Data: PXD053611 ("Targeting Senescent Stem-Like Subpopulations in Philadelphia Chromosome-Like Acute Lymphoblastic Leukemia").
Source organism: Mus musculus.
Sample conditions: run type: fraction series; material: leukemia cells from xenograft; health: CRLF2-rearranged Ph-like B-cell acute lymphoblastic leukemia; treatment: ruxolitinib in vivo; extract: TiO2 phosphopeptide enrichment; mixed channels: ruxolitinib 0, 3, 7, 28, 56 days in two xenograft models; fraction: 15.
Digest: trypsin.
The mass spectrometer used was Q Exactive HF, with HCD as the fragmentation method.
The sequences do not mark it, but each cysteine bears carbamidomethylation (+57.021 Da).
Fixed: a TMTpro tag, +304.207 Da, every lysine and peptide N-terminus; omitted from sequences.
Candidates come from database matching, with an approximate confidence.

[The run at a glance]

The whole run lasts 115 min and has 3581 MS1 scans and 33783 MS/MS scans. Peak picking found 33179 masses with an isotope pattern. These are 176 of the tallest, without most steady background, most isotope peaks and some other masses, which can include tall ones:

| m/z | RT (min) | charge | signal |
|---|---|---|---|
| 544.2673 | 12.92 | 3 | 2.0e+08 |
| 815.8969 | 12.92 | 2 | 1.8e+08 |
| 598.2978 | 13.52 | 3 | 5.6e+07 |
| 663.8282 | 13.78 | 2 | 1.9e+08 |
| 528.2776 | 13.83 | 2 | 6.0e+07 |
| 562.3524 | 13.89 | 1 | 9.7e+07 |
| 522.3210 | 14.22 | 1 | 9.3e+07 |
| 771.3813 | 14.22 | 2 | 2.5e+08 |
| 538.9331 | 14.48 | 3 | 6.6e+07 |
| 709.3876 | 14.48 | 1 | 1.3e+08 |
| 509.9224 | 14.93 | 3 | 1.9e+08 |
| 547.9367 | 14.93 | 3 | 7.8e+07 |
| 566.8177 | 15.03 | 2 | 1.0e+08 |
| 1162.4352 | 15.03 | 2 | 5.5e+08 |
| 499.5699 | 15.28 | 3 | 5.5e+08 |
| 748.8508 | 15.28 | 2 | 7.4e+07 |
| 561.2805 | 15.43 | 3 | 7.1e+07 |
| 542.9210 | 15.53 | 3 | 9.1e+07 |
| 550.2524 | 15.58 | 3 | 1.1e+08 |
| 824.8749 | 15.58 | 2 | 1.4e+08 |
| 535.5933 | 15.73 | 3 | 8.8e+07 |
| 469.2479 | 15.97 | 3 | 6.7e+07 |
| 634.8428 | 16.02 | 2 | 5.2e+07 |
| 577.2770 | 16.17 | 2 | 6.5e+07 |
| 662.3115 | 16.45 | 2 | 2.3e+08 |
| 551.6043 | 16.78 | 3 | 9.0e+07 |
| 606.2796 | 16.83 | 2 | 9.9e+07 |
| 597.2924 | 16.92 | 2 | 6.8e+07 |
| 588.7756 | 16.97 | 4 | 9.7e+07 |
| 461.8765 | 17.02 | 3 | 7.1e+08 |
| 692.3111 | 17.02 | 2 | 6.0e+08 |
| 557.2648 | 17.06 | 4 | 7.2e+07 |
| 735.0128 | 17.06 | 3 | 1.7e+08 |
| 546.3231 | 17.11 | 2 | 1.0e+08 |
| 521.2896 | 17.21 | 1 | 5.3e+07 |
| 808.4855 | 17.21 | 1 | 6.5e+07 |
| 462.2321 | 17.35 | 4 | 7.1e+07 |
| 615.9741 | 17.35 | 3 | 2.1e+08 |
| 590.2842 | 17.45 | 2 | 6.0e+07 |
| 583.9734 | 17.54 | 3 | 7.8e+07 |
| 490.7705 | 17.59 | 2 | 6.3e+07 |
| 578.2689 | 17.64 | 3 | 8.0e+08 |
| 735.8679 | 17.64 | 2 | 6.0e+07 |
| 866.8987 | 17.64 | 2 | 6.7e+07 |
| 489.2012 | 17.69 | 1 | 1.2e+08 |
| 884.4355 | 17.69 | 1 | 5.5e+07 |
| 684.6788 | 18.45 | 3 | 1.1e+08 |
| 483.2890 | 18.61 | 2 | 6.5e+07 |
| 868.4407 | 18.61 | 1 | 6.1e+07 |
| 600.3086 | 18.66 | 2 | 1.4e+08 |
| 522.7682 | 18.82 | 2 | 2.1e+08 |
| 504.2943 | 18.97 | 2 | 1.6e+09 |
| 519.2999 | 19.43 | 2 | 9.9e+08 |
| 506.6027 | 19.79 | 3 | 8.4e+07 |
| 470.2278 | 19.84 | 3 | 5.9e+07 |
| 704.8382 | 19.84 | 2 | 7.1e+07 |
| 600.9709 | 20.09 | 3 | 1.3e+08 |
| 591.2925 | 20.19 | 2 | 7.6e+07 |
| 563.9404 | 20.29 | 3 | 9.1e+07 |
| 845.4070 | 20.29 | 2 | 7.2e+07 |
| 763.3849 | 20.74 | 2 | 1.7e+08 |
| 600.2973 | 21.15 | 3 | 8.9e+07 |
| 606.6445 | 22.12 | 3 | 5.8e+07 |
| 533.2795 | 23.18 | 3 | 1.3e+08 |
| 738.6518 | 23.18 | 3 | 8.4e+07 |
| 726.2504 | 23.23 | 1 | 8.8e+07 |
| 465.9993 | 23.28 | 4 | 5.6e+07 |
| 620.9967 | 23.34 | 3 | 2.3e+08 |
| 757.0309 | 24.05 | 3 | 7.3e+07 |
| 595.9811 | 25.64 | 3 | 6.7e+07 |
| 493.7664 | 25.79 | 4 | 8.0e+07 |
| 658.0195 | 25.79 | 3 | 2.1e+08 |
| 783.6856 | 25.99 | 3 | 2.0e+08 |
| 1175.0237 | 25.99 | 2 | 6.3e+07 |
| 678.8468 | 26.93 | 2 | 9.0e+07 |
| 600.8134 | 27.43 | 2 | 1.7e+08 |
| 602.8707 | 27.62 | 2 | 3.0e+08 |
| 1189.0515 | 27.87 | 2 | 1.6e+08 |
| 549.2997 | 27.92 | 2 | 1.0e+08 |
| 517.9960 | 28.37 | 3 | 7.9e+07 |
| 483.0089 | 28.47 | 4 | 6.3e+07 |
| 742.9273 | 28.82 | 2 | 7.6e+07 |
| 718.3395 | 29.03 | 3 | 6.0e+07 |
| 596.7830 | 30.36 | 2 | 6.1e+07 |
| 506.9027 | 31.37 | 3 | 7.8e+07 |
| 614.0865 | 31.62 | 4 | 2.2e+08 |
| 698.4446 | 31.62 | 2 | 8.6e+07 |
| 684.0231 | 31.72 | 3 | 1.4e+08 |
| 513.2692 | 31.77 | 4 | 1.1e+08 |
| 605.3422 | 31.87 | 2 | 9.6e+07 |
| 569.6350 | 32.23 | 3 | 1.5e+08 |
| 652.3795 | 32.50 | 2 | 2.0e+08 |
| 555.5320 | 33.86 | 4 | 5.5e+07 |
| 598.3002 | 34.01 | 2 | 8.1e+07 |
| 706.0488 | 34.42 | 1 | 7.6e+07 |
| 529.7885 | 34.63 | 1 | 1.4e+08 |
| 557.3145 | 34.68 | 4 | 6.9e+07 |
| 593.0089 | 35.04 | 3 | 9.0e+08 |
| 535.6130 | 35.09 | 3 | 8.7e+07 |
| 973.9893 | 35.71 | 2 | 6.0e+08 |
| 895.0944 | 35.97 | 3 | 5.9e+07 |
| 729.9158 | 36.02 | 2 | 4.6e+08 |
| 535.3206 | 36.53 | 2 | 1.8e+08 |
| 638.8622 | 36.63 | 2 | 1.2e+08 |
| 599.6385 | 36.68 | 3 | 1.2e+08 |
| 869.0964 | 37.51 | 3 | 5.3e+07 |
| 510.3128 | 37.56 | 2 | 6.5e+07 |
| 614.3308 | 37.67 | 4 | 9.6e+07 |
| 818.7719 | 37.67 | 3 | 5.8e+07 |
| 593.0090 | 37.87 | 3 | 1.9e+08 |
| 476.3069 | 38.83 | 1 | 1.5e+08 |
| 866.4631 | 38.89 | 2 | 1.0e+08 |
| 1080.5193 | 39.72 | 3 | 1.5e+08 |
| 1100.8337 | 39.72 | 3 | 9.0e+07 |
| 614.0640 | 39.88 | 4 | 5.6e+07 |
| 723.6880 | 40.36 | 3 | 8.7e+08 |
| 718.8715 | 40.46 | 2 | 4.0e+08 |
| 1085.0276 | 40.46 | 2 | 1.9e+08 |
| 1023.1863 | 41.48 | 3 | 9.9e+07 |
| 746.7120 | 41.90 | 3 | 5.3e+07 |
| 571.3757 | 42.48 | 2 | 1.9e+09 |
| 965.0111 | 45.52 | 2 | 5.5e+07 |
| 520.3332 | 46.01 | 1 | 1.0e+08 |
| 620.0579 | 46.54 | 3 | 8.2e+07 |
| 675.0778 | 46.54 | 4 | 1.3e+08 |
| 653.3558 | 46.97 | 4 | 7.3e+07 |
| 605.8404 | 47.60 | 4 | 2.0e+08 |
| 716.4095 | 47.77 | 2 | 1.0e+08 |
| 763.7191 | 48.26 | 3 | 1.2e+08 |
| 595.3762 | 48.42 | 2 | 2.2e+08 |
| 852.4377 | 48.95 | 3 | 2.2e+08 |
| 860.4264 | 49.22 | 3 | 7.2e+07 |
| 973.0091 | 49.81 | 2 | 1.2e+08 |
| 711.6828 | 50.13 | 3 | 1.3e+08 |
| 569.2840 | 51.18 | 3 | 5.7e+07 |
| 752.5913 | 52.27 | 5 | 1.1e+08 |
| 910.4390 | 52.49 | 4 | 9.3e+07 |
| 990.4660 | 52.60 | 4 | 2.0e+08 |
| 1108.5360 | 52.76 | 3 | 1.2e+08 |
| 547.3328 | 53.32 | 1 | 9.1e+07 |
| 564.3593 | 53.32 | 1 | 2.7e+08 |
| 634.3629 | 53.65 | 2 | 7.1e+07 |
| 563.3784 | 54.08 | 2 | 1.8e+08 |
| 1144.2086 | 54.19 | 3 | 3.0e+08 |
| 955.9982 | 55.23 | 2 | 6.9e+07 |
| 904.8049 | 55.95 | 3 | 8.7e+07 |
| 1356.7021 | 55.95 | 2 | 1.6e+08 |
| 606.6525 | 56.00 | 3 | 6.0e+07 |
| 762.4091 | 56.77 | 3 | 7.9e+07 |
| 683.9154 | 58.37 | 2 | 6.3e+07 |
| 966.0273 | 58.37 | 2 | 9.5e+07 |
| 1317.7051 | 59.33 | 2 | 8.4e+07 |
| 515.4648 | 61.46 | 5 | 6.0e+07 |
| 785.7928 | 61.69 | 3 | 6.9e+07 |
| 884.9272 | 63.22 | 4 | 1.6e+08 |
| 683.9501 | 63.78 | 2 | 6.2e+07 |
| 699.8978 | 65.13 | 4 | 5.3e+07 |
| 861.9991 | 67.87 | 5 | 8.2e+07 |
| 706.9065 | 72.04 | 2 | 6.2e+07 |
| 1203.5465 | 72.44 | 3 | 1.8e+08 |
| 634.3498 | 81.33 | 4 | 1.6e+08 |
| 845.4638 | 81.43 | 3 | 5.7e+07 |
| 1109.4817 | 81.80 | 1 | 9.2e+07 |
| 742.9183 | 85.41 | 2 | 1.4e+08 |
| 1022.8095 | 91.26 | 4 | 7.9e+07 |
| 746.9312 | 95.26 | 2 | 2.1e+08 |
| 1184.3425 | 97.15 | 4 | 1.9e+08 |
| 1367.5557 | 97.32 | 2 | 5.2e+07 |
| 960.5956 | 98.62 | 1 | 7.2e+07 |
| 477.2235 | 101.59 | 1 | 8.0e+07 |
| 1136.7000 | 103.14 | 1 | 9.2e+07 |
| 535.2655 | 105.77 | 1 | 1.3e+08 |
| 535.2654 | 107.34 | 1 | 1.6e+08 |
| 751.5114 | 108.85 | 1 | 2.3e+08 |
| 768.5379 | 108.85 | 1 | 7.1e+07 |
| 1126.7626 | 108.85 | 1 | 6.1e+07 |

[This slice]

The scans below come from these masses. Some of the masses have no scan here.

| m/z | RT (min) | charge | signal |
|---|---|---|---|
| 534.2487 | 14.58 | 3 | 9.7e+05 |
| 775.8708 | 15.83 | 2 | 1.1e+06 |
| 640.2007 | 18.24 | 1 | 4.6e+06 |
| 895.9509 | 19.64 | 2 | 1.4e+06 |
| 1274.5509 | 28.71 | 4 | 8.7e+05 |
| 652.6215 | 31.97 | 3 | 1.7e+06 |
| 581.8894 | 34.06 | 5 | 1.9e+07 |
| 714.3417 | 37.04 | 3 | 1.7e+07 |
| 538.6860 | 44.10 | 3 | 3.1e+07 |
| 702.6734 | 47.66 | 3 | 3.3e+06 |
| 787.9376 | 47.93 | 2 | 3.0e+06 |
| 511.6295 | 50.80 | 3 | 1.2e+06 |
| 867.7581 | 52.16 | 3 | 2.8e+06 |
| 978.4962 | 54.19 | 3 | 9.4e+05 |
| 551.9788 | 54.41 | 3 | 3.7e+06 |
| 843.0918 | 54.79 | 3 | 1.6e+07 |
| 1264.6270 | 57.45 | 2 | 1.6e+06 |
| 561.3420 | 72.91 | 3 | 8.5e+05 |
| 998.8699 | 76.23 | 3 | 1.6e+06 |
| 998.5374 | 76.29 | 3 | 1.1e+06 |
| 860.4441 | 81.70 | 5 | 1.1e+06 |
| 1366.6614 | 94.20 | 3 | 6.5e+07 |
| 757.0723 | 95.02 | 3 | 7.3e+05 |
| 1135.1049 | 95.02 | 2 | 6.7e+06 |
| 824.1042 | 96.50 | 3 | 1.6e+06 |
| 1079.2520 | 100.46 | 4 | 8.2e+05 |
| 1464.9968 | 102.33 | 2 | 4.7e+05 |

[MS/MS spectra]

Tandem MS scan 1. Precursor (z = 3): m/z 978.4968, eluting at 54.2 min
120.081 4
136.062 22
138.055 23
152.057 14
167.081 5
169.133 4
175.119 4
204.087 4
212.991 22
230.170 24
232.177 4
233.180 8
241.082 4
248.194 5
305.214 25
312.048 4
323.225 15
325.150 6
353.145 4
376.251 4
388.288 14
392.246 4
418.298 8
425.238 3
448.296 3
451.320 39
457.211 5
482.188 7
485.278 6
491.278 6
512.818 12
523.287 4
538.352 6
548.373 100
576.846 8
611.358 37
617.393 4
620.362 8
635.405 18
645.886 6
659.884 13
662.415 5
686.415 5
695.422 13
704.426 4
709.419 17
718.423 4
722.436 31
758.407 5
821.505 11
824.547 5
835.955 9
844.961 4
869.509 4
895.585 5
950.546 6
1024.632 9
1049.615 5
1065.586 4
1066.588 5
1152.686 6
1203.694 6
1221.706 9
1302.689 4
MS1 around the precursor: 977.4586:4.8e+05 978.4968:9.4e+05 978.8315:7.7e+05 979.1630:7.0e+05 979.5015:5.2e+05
Best hit: SKAEQS(ph)PVSS(ph)DVEVSSPK, probability 0.55; alternatively SKAEQS(ph)PVS(ph)SDVEVSSPK, probability 0.40
Peak labels (best match): 451.320 = y1 +K; 548.373 = y2 +P; 635.405 = y3 +S; 722.436 = y4 +S; 821.505 = y5 +V; 950.546 = y6 +E; 1049.615 = y7 +V; 392.246 = b1 +S; 824.547 = b2 +K; 895.585 = b3 +A; 448.296 = b3(2+); 1024.632 = b4 +E; 512.818 = b4(2+); 1152.686 = b5 +Q; 576.846 = b5(2+); 758.407 = b8(2+) +S(ph)PV; 617.393 = y3-H2O; 704.426 = y4-H2O; 1221.706 = b6-H3PO4; 611.358 = b6-H3PO4(2+); 659.884 = b7-H3PO4(2+); 709.419 = b8-H3PO4(2+); 305.214 = whole tag

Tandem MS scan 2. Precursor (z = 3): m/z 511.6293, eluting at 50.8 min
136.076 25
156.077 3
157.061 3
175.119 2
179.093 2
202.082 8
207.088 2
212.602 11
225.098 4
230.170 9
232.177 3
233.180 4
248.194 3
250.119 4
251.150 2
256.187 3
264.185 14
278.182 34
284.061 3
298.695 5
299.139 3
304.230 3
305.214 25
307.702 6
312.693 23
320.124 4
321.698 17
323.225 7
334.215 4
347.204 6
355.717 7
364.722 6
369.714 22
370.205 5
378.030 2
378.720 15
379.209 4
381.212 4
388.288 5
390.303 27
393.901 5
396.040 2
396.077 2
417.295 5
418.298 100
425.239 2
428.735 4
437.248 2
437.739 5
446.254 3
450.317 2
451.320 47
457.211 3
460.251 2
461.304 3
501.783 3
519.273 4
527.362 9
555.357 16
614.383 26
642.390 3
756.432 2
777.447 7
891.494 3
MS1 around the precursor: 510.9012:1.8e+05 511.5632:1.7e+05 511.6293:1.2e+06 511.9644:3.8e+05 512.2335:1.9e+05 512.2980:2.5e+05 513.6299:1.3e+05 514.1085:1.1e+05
Best hit: LHSNYYK, probability 0.99
Peak labels: 451.320 = y1 +K; 614.383 = y2 +Y; 777.447 = y3 +Y; 891.494 = y4 +N; 418.298 = b1 +L; 555.357 = b2 +H; 278.182 = b2(2+); 642.390 = b3 +S; 321.698 = b3(2+); 756.432 = b4 +N; 378.720 = b4(2+); 460.251 = b5(2+) +Y; 437.739 = y4-NH3(2+); 312.693 = b3-H2O(2+); 369.714 = b4-H2O(2+); 370.205 = b4-NH3(2+); 390.303 = a1; 527.362 = a2; 202.082 = internal-SN; 207.088 = internal-HS-H2O; 225.098 = internal-HS; 136.076 = immonium Y; 305.214 = whole tag

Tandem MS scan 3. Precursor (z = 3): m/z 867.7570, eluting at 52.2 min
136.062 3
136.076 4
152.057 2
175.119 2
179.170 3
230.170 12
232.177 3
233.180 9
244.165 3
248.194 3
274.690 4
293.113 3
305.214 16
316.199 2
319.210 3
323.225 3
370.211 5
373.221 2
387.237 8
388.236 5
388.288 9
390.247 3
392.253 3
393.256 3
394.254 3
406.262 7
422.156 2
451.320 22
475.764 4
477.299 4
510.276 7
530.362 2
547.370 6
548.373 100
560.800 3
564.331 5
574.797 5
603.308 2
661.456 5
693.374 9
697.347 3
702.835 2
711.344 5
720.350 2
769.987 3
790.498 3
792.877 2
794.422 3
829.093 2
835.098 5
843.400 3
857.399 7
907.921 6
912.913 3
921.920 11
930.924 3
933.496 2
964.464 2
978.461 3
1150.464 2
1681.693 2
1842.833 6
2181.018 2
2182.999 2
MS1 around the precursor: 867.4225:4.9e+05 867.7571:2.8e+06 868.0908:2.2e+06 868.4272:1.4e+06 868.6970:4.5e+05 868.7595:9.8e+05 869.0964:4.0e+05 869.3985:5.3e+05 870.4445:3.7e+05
Best hit: TASETRS(ph)EGSEYEEIPK, probability 0.99
Peak labels: 451.320 = y1 +K; 548.373 = y2 +P; 274.690 = y2(2+); 661.456 = y3 +I; 790.498 = y4 +E; 406.262 = b1 +T; 477.299 = b2 +A; 564.331 = b3 +S; 693.374 = b4 +E; 794.422 = b5 +T; 475.764 = b6(2+) +R; 530.362 = y2-H2O; 387.237 = y4-NH3(2+); 933.496 = b6-NH3; 510.276 = b7-H3PO4(2+); 574.797 = b8-H3PO4(2+); 603.308 = b9-H3PO4(2+); 711.344 = b11-H3PO4(2+); 792.877 = b12-H3PO4(2+); 857.399 = b13-H3PO4(2+); 1842.833 = b14-H3PO4; 921.920 = b14-H3PO4(2+); 978.461 = b15-H3PO4(2+); 835.098 = precursor-H3PO4(3+); 293.113 = internal-EY; 422.156 = internal-EYE; 136.076 = immonium Y; 305.214 = whole tag

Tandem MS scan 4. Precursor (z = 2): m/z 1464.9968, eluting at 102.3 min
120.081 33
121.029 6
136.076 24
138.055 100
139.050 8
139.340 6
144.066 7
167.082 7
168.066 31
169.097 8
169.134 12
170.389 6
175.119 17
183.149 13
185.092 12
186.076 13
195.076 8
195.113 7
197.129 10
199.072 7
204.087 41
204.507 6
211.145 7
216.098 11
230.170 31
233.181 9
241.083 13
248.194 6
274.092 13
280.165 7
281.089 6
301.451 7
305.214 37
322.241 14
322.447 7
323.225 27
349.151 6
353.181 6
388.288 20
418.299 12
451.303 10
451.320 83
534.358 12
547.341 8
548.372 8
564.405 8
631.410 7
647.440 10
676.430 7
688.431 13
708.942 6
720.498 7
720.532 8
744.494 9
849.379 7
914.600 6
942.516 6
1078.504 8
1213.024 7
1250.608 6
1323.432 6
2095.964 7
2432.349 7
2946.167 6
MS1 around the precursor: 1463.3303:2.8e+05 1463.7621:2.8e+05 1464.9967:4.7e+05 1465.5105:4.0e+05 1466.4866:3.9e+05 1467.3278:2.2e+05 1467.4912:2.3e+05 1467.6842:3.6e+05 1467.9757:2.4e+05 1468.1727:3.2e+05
Best hit: none found

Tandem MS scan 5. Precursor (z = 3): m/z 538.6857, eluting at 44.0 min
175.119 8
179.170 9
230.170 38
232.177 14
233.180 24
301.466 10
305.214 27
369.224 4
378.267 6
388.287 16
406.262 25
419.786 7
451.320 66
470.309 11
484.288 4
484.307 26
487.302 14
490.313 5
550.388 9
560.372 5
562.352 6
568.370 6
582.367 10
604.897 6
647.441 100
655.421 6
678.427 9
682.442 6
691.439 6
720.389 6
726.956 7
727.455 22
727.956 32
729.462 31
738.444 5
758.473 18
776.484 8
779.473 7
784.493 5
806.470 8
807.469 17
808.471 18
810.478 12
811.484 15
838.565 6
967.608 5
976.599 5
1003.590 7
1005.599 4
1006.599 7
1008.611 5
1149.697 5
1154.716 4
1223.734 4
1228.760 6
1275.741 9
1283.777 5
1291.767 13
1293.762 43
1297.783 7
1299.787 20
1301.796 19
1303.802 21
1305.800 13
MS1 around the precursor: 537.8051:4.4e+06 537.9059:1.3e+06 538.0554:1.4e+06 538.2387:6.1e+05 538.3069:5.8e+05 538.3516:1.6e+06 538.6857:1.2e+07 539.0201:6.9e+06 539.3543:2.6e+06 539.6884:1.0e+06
Best hit: not identified

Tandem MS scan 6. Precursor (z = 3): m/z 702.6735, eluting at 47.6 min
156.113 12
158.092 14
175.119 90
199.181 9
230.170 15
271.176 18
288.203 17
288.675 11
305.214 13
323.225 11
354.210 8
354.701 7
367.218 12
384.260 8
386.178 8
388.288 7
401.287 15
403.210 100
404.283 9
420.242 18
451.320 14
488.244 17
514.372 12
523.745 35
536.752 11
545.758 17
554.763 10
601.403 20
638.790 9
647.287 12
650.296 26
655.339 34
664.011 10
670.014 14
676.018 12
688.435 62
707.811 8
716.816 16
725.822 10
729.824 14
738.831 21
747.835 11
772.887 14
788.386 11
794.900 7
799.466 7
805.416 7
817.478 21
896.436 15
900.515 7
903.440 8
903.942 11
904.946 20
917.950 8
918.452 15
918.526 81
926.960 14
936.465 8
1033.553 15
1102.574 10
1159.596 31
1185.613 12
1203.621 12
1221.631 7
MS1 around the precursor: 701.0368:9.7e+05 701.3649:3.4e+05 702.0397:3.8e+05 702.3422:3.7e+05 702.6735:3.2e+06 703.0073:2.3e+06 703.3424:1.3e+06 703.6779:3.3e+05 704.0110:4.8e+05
Best hit: DRGGDTS(ph)DTESSIIIR, probability 0.90; alternatively DRGGDT(ph)SDTESSIIIR, probability 0.10
Peak labels (best match): 175.119 = y1 +R; 288.203 = y2 +I; 401.287 = y3 +I; 514.372 = y4 +I; 601.403 = y5 +S; 688.435 = y6 +S; 817.478 = y7 +E; 918.526 = y8 +T; 1033.553 = y9 +D; 420.242 = b1 +D; 288.675 = b2(2+) +R; 805.416 = b5 +GGD; 403.210 = b5(2+); 158.092 = y1-NH3; 271.176 = y2-NH3; 384.260 = y3-NH3; 799.466 = y7-H2O; 900.515 = y8-H2O; 1102.574 = y10-H3PO4; 1203.621 = y11-H3PO4; 794.900 = y15-H3PO4(2+); 788.386 = b5-NH3; 488.244 = b7-H3PO4(2+); 545.758 = b8-H3PO4(2+); 747.835 = b12-H3PO4(2+); 670.014 = precursor-H3PO4(3+); 386.178 = internal-RGGD; 305.214 = whole tag

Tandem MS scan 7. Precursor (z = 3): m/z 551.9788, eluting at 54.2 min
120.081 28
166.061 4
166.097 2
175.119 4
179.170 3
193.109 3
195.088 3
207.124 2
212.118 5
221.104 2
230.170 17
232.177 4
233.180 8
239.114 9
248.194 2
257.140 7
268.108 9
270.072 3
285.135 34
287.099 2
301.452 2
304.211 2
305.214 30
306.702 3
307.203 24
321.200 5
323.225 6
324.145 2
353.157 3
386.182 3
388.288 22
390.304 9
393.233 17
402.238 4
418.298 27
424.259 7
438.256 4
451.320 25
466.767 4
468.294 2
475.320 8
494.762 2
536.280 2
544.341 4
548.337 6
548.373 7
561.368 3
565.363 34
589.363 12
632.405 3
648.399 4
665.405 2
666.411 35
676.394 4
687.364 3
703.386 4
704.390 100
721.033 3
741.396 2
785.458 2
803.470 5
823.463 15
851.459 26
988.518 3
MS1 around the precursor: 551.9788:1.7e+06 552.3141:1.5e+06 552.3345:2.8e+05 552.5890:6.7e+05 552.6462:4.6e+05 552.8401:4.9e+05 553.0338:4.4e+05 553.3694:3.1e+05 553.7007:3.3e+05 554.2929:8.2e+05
Best hit: LGNDFHTNK, probability 0.99
Peak labels: 451.320 = y1 +K; 565.363 = y2 +N; 666.411 = y3 +T; 803.470 = y4 +H; 402.238 = y4(2+); 418.298 = b1 +L; 475.320 = b2 +G; 589.363 = b3 +N; 704.390 = b4 +D; 851.459 = b5 +F; 988.518 = b6 +H; 494.762 = b6(2+); 548.337 = y2-NH3; 648.399 = y3-H2O; 785.458 = y4-H2O; 393.233 = y4-H2O(2+); 466.767 = y5-H2O(2+); 687.364 = b4-NH3; 536.280 = b7-H2O(2+); 390.304 = a1; 561.368 = a3; 676.394 = a4; 823.463 = a5; 221.104 = internal-HT-H2O; 239.114 = internal-HT; 257.140 = internal-FH-CO; 285.135 = internal-FH; 287.099 = internal-GND; 353.157 = internal-HTN; 386.182 = internal-FHT; 120.081 = immonium F; 305.214 = whole tag

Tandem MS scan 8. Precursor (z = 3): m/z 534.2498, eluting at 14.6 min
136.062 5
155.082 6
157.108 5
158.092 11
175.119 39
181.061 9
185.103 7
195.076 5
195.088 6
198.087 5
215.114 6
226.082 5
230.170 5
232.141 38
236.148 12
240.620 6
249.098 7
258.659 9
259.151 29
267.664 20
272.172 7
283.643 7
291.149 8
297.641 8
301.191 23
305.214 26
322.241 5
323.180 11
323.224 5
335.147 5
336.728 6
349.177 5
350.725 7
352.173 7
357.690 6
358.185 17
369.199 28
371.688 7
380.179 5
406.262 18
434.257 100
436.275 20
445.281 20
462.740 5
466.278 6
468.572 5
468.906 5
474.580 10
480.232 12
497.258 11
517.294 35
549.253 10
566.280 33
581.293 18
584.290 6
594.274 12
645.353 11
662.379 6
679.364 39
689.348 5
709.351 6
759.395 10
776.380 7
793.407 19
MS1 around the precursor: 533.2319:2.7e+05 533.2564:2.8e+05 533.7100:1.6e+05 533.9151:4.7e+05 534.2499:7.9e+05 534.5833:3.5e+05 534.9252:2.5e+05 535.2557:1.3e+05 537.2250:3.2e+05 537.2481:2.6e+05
Best hit: EM(ox)QNLS(ph)QHGR picked at isotope +1, probability 0.99
Peak labels: 175.119 = y1 +R; 232.141 = y2 +G; 369.199 = y3 +H; 185.103 = y3(2+); 497.258 = y4 +Q; 434.257 = b1 +E; 581.293 = b2 +M(ox); 709.351 = b3 +Q; 157.108 = y1-H2O; 158.092 = y1-NH3; 215.114 = y2-NH3; 352.173 = y3-NH3; 480.232 = y4-NH3; 240.620 = y4-NH3(2+); 566.280 = y5-H3PO4; 283.643 = y5-H3PO4(2+); 679.364 = y6-H3PO4; 793.407 = y7-H3PO4; 517.294 = b2-CH4SO; 645.353 = b3-CH4SO; 759.395 = b4-CH4SO; 406.262 = a1; 195.088 = internal-HG; 305.214 = whole tag

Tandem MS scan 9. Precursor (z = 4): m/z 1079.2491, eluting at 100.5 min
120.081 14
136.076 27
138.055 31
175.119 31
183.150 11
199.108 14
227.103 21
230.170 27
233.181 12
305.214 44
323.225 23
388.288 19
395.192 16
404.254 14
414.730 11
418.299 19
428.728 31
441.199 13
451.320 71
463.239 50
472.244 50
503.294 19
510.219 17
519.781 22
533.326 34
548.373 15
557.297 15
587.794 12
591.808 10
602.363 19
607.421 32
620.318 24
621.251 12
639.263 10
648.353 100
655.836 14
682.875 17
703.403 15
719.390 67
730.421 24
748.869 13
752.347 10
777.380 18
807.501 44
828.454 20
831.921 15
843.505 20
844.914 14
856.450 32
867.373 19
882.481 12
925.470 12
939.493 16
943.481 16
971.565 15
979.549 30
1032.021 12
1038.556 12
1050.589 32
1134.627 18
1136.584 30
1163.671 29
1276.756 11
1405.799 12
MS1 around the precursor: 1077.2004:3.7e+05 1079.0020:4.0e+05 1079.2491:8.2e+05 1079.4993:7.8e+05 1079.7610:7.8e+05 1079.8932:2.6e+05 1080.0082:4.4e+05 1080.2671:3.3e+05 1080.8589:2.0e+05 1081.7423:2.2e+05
Best hit: LDDAHSLGS(ph)GAGEGYEPIS(ph)DDELDEILAGDAEKR picked at isotope +1, probability 0.85; alternatively LDDAHSLGS(ph)GAGEGY(ph)EPISDDELDEILAGDAEKR picked at isotope +1, probability 0.10
Peak labels (best match): 175.119 = y1 +R; 607.421 = y2 +K; 807.501 = y4 +AE; 404.254 = y4(2+); 979.549 = y6 +GD; 1050.589 = y7 +A; 1163.671 = y8 +L; 1276.756 = y9 +I; 1405.799 = y10 +E; 703.403 = y10(2+); 939.493 = y14(2+); 418.299 = b1 +L; 533.326 = b2 +D; 648.353 = b3 +D; 719.390 = b4 +A; 856.450 = b5 +H; 428.728 = b5(2+); 943.481 = b6 +S; 472.244 = b6(2+); 557.297 = b8(2+) +LG; 1136.584 = y18-H3PO4(2+); 925.470 = b6-H2O; 463.239 = b6-H2O(2+); 1038.556 = b7-H2O; 519.781 = b7-H2O(2+); 591.808 = b9-H3PO4(2+); 620.318 = b10-H3PO4(2+); 655.836 = b11-H3PO4(2+); 748.869 = b13-H3PO4(2+); 777.380 = b14-H3PO4(2+); 828.454 = a5; 199.108 = internal-EP-CO; 227.103 = internal-EP; 136.076 = immonium Y; 305.214 = whole tag

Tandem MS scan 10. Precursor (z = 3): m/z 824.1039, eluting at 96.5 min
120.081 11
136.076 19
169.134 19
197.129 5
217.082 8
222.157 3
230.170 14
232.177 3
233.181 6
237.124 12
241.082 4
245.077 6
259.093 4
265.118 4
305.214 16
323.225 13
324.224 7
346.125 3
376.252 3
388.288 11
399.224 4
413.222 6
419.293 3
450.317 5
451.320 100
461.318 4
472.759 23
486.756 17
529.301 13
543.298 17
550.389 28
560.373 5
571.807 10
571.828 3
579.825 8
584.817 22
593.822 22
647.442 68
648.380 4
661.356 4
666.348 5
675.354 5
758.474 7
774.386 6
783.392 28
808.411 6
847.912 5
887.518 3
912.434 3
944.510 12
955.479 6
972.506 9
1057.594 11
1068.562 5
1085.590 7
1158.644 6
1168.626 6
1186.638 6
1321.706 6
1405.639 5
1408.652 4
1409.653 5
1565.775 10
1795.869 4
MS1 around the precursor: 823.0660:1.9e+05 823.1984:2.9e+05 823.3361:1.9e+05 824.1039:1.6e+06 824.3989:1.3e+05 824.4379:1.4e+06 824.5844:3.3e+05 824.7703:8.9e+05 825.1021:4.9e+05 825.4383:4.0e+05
Best hit: RGFCFITYTDEEPVK, probability 0.99
Peak labels: 451.320 = y1 +K; 550.389 = y2 +V; 647.442 = y3 +P; 324.224 = y3(2+); 461.318 = b1 +R; 413.222 = b4(2+) +GFC; 972.506 = b5 +F; 486.756 = b5(2+); 1085.590 = b6 +I; 543.298 = b6(2+); 1186.638 = b7 +T; 593.822 = b7(2+); 675.354 = b8(2+) +Y; 1565.775 = b10 +TD; 783.392 = b10(2+); 847.912 = b11(2+) +E; 912.434 = b12(2+) +E; 758.474 = y4-H2O; 887.518 = y5-H2O; 648.380 = b3-NH3; 808.411 = b4-NH3; 955.479 = b5-NH3; 1068.562 = b6-NH3; 1168.626 = b7-H2O; 584.817 = b7-H2O(2+); 666.348 = b8-H2O(2+); 774.386 = b10-H2O(2+); 944.510 = a5; 1057.594 = a6; 1158.644 = a7; 169.134 = internal-PV-CO; 197.129 = internal-PV; 217.082 = internal-TD; 237.124 = internal-TY-CO; 241.082 = internal-EE-H2O; 245.077 = internal-DE; 259.093 = internal-EE; 265.118 = internal-TY; 346.125 = internal-TDE; 120.081 = immonium F; 136.076 = immonium Y; 305.214 = whole tag

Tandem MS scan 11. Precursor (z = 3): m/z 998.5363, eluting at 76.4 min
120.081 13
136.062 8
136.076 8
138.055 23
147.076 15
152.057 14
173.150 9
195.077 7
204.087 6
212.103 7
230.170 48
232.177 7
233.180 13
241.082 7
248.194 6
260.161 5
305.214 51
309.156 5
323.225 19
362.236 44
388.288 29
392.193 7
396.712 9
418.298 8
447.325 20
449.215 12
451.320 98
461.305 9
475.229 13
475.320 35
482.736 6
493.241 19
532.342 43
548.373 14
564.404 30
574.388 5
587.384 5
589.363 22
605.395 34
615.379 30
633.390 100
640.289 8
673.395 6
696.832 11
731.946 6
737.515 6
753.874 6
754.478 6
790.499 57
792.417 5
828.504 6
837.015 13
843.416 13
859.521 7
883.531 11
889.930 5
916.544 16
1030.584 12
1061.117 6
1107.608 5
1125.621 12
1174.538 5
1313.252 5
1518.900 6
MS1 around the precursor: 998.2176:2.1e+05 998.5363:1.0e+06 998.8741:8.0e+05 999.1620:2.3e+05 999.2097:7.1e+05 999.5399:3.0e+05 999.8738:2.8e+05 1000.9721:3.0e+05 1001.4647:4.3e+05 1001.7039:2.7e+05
Best hit: GIGTPPNTT(ph)PIKNGS(ph)PEIK, probability 0.65; alternatively GIGTPPNT(ph)TPIKNGS(ph)PEIK, probability 0.30
Peak labels (best match): 451.320 = y1 +K; 564.404 = y2 +I; 790.499 = y4 +PE; 362.236 = b1 +G; 475.320 = b2 +I; 532.342 = b3 +G; 633.390 = b4 +T; 859.521 = y5-H3PO4; 916.544 = y6-H3PO4; 1030.584 = y7-H3PO4; 731.946 = y8-H3PO4(2+); 837.015 = y10-H3PO4(2+); 615.379 = b4-H2O; 1125.621 = b9-H3PO4; 447.325 = a2; 605.395 = a4; 212.103 = internal-PN; 309.156 = internal-PPN; 305.214 = whole tag

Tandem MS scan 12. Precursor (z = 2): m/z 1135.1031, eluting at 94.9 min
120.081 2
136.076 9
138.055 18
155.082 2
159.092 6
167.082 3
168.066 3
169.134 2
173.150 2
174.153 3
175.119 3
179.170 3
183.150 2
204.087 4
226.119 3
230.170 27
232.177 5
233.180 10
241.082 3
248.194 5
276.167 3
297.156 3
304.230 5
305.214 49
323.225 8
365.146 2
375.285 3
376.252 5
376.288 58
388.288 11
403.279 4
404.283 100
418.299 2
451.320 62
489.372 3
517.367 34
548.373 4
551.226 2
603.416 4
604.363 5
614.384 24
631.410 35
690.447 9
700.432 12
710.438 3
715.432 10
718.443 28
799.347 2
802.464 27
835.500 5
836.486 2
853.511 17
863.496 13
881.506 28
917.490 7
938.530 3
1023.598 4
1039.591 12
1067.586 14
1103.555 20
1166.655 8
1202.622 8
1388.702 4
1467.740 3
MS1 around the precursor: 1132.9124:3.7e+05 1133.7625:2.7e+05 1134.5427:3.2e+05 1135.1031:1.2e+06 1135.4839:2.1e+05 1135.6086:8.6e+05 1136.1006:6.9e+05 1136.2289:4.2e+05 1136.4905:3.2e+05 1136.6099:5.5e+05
Best hit: VLNSYWVGEDSTYK, probability 0.99
Peak labels: 451.320 = y1 +K; 614.384 = y2 +Y; 715.432 = y3 +T; 802.464 = y4 +S; 917.490 = y5 +D; 1103.555 = y7 +GE; 1202.622 = y8 +V; 1388.702 = y9 +W; 404.283 = b1 +V; 517.367 = b2 +L; 631.410 = b3 +N; 718.443 = b4 +S; 881.506 = b5 +Y; 1067.586 = b6 +W; 1166.655 = b7 +V; 1467.740 = b10 +GED; 700.432 = b4-H2O; 863.496 = b5-H2O; 376.288 = a1; 489.372 = a2; 603.416 = a3; 690.447 = a4; 853.511 = a5; 1039.591 = a6; 365.146 = internal-NSY; 551.226 = internal-NSYW; 136.076 = immonium Y; 159.092 = immonium W; 305.214 = whole tag

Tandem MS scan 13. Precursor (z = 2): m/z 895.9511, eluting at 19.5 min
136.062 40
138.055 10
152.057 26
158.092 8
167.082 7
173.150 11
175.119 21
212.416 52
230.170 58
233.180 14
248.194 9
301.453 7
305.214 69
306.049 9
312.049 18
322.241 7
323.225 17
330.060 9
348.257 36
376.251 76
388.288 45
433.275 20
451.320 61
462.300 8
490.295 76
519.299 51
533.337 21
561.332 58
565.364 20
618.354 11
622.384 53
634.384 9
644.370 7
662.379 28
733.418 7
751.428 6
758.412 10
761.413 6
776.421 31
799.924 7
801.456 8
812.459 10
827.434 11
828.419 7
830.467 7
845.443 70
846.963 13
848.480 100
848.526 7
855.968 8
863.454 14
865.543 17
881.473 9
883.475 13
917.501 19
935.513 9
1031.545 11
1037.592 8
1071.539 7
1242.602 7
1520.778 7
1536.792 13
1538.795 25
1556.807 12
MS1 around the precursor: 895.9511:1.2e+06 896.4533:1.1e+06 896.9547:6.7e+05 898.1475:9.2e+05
Best hit: ANATNS(ph)PEGNK, probability 0.99
Peak labels: 451.320 = y1 +K; 565.364 = y2 +N; 622.384 = y3 +G; 751.428 = y4 +E; 848.480 = y5 +P; 376.251 = b1 +A; 490.295 = b2 +N; 561.332 = b3 +A; 662.379 = b4 +T; 776.421 = b5 +N; 733.418 = y4-H2O; 830.467 = y5-H2O; 917.501 = y6-H3PO4; 1031.545 = y7-H3PO4; 644.370 = b4-H2O; 758.412 = b5-H2O; 845.443 = b6-H3PO4; 1071.539 = b8-H3PO4; 1242.602 = b10-H3PO4; 348.257 = a1; 462.300 = a2; 533.337 = a3; 634.384 = a4; 846.963 = precursor-H3PO4(2+); 305.214 = whole tag

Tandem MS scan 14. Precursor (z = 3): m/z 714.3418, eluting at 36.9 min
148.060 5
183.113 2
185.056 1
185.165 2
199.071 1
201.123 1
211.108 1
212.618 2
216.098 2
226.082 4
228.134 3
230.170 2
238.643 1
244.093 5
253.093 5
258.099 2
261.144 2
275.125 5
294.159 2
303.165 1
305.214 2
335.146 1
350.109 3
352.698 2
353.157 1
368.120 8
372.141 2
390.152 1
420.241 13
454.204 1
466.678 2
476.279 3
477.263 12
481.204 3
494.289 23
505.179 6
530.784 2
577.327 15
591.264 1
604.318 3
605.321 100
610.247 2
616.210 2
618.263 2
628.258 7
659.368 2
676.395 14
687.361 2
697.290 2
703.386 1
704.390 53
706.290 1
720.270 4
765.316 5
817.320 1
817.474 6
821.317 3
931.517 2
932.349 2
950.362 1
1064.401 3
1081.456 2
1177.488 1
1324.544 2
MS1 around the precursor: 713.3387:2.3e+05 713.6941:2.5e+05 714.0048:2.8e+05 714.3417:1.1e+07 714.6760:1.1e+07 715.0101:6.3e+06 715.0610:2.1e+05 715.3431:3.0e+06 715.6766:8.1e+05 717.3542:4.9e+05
Best hit: DGQVINETSQHHDDLE, probability 0.99
Peak labels: 148.060 = y1 +E; 261.144 = y2 +L; 628.258 = y5 +HDD; 765.316 = y6 +H; 1081.456 = y9 +TSQ; 1324.544 = y11 +NE; 420.241 = b1 +D; 477.263 = b2 +G; 605.321 = b3 +Q; 704.390 = b4 +V; 817.474 = b5 +I; 931.517 = b6 +N; 610.247 = y5-H2O; 687.361 = b4-NH3; 577.327 = a3; 676.395 = a4; 216.098 = internal-SQ; 226.082 = internal-NE-H2O; 228.134 = internal-QV; 244.093 = internal-NE; 253.093 = internal-HD; 275.125 = internal-HH; 335.146 = internal-SQH-H2O; 353.157 = internal-SQH; 368.120 = internal-HDD; 390.152 = internal-HHD; 454.204 = internal-TSQH; 481.204 = internal-HDDL; 505.179 = internal-HHDD; 305.214 = whole tag

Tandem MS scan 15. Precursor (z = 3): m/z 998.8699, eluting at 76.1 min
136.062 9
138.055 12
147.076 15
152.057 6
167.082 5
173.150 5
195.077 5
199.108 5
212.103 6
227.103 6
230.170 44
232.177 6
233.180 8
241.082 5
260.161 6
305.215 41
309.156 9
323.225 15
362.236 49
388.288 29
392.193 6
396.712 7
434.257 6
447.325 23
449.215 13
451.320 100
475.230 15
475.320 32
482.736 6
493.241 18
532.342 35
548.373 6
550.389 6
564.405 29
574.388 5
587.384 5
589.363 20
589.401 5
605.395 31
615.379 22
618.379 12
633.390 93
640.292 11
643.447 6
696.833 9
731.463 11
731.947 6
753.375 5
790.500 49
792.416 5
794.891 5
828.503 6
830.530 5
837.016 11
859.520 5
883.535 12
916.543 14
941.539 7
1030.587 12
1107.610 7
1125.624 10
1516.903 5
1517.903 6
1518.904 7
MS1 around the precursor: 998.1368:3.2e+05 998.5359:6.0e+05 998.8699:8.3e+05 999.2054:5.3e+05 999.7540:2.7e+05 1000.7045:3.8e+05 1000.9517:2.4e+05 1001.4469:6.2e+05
Best hit: GIGTPPNTT(ph)PIKNGS(ph)PEIK picked at isotope +1, probability 0.75; alternatively GIGTPPNT(ph)TPIKNGS(ph)PEIK picked at isotope +1, probability 0.25
Peak labels (best match): 451.320 = y1 +K; 564.405 = y2 +I; 790.500 = y4 +PE; 362.236 = b1 +G; 475.320 = b2 +I; 532.342 = b3 +G; 633.390 = b4 +T; 941.539 = b7 +PPN; 859.520 = y5-H3PO4; 916.543 = y6-H3PO4; 1030.587 = y7-H3PO4; 731.947 = y8-H3PO4(2+); 837.016 = y10-H3PO4(2+); 615.379 = b4-H2O; 1125.624 = b9-H3PO4; 447.325 = a2; 605.395 = a4; 199.108 = internal-TP; 212.103 = internal-PN; 227.103 = internal-PE; 309.156 = internal-PPN; 643.447 = internal-PIK; 305.215 = whole tag

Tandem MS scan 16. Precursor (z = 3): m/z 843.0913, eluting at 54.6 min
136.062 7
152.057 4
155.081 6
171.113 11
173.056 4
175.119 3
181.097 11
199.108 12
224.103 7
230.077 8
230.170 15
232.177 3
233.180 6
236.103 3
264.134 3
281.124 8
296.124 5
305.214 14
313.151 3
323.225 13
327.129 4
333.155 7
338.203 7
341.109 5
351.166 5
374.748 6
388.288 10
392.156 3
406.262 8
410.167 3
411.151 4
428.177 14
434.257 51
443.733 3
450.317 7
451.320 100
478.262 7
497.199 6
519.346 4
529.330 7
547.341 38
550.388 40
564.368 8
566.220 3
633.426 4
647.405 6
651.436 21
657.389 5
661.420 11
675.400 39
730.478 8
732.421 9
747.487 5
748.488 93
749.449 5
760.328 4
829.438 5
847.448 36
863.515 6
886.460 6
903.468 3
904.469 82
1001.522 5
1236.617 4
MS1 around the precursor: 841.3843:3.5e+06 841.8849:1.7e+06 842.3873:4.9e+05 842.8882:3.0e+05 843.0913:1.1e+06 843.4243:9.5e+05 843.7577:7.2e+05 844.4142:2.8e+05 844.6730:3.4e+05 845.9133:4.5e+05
Best hit: ELQGDGPPSS(ph)PTNDPTVK, probability 0.70; alternatively ELQGDGPPS(ph)SPTNDPTVK, probability 0.15; alternatively ELQGDGPPSSPT(ph)NDPTVK, probability 0.10
Peak labels (best match): 451.320 = y1 +K; 550.388 = y2 +V; 651.436 = y3 +T; 748.488 = y4 +P; 374.748 = y4(2+); 863.515 = y5 +D; 434.257 = b1 +E; 547.341 = b2 +L; 675.400 = b3 +Q; 732.421 = b4 +G; 847.448 = b5 +D; 904.469 = b6 +G; 1001.522 = b7 +P; 633.426 = y3-H2O; 730.478 = y4-H2O; 529.330 = b2-H2O; 657.389 = b3-H2O; 829.438 = b5-H2O; 886.460 = b6-H2O; 406.262 = a1; 519.346 = a2; 647.405 = a3; 155.081 = internal-GP; 171.113 = internal-PT-CO; 173.056 = internal-GD; 181.097 = internal-PT-H2O; 199.108 = internal-PT; 230.077 = internal-ND; 313.151 = internal-PTN; 327.129 = internal-NDP; 428.177 = internal-PTND; 305.214 = whole tag

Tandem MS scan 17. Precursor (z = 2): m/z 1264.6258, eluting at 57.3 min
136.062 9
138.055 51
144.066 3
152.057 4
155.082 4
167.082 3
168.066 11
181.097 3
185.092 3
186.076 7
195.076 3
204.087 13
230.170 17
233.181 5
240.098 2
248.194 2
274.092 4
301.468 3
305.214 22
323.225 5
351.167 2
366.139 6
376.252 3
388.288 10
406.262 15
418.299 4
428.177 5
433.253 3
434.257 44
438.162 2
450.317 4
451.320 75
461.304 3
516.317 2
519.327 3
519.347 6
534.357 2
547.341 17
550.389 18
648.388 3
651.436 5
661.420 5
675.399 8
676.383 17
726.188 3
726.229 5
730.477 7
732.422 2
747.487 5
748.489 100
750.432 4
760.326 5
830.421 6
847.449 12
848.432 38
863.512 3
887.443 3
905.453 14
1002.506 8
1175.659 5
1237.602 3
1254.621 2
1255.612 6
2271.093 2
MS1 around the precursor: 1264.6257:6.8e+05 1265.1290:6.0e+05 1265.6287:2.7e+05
Best hit: ELQ(deam)GDGPPSSPT(ph)NDPTVK, probability 0.90
Peak labels: 451.320 = y1 +K; 550.389 = y2 +V; 651.436 = y3 +T; 748.489 = y4 +P; 863.512 = y5 +D; 434.257 = b1 +E; 547.341 = b2 +L; 676.383 = b3 +Q(deam); 848.432 = b5 +GD; 905.453 = b6 +G; 1002.506 = b7 +P; 730.477 = y4-H2O; 830.421 = b5-H2O; 887.443 = b6-H2O; 406.262 = a1; 519.347 = a2; 648.388 = a3; 155.082 = internal-GP; 167.082 = internal-PS-H2O; 185.092 = internal-PS; 428.177 = internal-NDPT; 305.214 = whole tag

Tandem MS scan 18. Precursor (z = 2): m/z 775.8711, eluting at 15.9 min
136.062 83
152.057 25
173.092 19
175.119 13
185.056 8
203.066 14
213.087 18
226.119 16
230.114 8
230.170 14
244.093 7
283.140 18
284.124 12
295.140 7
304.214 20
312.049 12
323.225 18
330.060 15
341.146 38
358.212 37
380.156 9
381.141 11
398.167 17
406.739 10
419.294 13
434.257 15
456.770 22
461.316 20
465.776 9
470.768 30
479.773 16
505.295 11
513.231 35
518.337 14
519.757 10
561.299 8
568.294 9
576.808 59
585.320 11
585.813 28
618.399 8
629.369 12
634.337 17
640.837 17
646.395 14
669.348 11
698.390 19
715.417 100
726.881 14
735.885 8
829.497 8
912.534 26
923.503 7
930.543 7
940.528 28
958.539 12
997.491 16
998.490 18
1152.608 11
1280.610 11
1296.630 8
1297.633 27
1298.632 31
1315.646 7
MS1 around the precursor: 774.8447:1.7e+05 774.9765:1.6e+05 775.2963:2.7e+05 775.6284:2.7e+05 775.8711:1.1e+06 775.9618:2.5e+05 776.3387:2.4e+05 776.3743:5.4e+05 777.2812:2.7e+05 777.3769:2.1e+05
Best hit: RGQS(ph)PQPDQGP, probability 0.99
Peak labels: 173.092 = y2 +GP; 513.231 = y5 +PDQ; 461.316 = b1 +R; 518.337 = b2 +G; 646.395 = b3 +Q; 519.757 = b6(2+) +S(ph)PQ; 283.140 = y3-H2O; 284.124 = y3-NH3; 398.167 = y4-H2O; 629.369 = b3-NH3; 715.417 = b4-H3PO4; 406.739 = b5-H3PO4(2+); 940.528 = b6-H3PO4; 470.768 = b6-H3PO4(2+); 1152.608 = b8-H3PO4; 576.808 = b8-H3PO4(2+); 640.837 = b9-H3PO4(2+); 669.348 = b10-H3PO4(2+); 618.399 = a3; 726.881 = precursor-H3PO4(2+); 341.146 = internal-QPD

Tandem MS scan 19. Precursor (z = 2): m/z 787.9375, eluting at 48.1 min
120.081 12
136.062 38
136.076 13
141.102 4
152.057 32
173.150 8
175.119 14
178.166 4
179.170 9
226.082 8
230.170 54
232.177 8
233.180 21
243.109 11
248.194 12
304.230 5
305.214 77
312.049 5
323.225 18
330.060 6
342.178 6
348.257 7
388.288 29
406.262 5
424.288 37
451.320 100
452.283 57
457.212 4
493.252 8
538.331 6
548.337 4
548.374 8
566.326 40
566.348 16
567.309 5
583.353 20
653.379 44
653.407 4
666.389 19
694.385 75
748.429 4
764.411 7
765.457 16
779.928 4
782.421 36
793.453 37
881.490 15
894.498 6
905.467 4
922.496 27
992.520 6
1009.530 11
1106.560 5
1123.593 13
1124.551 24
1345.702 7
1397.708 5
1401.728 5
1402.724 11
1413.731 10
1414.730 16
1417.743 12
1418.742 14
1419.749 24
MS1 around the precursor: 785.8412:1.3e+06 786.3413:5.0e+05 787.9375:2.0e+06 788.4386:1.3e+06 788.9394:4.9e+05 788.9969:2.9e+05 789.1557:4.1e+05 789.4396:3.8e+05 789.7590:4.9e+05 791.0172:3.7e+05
Best hit: FNQVESDK, probability 0.99
Peak labels: 451.320 = y1 +K; 566.348 = y2 +D; 653.379 = y3 +S; 782.421 = y4 +E; 881.490 = y5 +V; 1123.593 = y7 +NQ; 452.283 = b1 +F; 566.326 = b2 +N; 694.385 = b3 +Q; 793.453 = b4 +V; 922.496 = b5 +E; 1009.530 = b6 +S; 1124.551 = b7 +D; 548.337 = y2-H2O; 764.411 = y4-H2O; 905.467 = b5-NH3; 424.288 = a1; 538.331 = a2; 666.389 = a3; 765.457 = a4; 894.498 = a5; 243.109 = internal-NQ; 342.178 = internal-NQV; 120.081 = immonium F; 305.214 = whole tag

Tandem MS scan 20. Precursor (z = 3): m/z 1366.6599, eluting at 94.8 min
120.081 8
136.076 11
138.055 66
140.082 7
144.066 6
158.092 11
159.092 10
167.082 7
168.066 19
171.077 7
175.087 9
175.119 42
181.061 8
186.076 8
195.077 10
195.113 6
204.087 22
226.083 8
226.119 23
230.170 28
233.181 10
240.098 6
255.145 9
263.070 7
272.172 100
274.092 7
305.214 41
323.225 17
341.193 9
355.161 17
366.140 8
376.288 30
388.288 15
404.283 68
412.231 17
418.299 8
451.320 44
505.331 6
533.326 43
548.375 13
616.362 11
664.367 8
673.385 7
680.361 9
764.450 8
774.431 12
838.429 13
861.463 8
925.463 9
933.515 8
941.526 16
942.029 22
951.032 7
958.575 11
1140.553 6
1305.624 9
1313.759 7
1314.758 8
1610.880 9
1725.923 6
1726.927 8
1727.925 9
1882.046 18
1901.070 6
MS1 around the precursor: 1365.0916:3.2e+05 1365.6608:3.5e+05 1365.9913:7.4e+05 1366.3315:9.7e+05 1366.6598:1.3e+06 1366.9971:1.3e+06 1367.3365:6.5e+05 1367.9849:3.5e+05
Best hit: unassigned

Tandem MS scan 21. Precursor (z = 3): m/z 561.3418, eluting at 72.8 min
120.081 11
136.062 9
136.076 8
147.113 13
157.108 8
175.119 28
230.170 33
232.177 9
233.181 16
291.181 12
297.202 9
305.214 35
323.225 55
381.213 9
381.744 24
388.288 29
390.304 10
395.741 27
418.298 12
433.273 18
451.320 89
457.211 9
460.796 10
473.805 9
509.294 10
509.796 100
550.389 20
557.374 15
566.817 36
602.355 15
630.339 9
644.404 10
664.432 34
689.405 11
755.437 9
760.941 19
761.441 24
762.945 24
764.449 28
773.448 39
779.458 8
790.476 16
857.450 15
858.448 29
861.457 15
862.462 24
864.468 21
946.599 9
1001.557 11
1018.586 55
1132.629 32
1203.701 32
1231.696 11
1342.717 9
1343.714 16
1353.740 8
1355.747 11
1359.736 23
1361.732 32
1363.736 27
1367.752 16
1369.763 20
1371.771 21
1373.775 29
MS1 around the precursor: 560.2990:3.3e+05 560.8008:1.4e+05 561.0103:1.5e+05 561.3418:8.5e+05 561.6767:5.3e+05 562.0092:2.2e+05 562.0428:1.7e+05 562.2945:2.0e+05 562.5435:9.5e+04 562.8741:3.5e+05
Best hit: LRSEIDNVK, probability 0.99
Peak labels: 451.320 = y1 +K; 550.389 = y2 +V; 664.432 = y3 +N; 779.458 = y4 +D; 418.298 = b1 +L; 790.476 = b4 +RSE; 395.741 = b4(2+); 1018.586 = b6 +ID; 509.796 = b6(2+); 1132.629 = b7 +N; 566.817 = b7(2+); 1231.696 = b8 +V; 761.441 = y4-H2O; 557.374 = b2-NH3; 644.404 = b3-NH3; 773.448 = b4-NH3; 1001.557 = b6-NH3; 390.304 = a1; 1203.701 = a8; 305.214 = whole tag

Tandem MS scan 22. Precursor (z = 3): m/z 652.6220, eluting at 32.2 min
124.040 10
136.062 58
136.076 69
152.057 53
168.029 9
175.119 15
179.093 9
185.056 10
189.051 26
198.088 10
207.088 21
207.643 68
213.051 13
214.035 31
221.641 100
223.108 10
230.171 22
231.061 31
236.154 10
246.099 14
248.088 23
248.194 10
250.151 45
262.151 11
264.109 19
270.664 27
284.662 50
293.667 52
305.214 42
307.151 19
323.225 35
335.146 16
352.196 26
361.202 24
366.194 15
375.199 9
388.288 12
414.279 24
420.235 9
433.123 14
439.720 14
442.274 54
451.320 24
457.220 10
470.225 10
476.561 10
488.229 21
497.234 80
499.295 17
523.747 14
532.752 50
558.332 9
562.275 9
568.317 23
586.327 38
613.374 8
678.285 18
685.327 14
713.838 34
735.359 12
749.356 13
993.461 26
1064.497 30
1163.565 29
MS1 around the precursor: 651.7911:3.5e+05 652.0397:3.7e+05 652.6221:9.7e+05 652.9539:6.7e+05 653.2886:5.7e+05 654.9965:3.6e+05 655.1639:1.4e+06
Best hit: HGSYENAVHS(ph)GALDD, probability 0.80
Peak labels: 442.274 = b1 +H; 221.641 = b1(2+); 499.295 = b2 +G; 250.151 = b2(2+); 586.327 = b3 +S; 293.667 = b3(2+); 375.199 = b4(2+) +Y; 439.720 = b5(2+) +E; 231.061 = y2-H2O; 568.317 = b3-H2O; 284.662 = b3-H2O(2+); 366.194 = b4-H2O(2+); 488.229 = b6-NH3(2+); 523.747 = b7-NH3(2+); 414.279 = a1; 558.332 = a3; 433.123 = internal-HS(ph)GA; 136.076 = immonium Y; 305.214 = whole tag

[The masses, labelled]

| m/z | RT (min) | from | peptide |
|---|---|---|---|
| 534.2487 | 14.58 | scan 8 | EM(ox)QNLS(ph)QHGR picked at isotope +1 |
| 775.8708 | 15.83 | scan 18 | RGQS(ph)PQPDQGP |
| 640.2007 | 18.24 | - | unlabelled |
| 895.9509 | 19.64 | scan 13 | ANATNS(ph)PEGNK |
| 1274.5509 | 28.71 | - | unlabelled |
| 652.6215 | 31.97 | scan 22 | HGSYENAVHS(ph)GALDD (uncertain) |
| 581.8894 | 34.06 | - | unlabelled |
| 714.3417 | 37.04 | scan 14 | DGQVINETSQHHDDLE |
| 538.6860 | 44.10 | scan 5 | unlabelled |
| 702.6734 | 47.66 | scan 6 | DRGGDTS(ph)DTESSIIIR (site uncertain) |
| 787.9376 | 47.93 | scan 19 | FNQVESDK |
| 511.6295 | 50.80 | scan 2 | LHSNYYK |
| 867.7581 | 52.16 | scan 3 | TASETRS(ph)EGSEYEEIPK |
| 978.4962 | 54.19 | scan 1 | SKAEQS(ph)PVSS(ph)DVEVSSPK (site uncertain) |
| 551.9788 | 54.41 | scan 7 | LGNDFHTNK |
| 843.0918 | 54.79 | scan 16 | ELQGDGPPSS(ph)PTNDPTVK (site uncertain) |
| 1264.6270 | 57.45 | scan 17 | ELQ(deam)GDGPPSSPT(ph)NDPTVK |
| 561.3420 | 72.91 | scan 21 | LRSEIDNVK |
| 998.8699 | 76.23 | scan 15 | GIGTPPNTT(ph)PIKNGS(ph)PEIK picked at isotope +1 (site uncertain) |
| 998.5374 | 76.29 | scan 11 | GIGTPPNTT(ph)PIKNGS(ph)PEIK (site uncertain) |
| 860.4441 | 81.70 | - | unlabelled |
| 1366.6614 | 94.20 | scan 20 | unlabelled |
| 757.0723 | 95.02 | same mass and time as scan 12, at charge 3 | VLNSYWVGEDSTYK |
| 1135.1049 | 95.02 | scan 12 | VLNSYWVGEDSTYK |
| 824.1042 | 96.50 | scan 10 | RGFCFITYTDEEPVK |
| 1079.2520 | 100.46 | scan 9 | LDDAHSLGS(ph)GAGEGYEPIS(ph)DDELDEILAGDAEKR picked at isotope +1 (site uncertain) |
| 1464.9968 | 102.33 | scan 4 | unlabelled |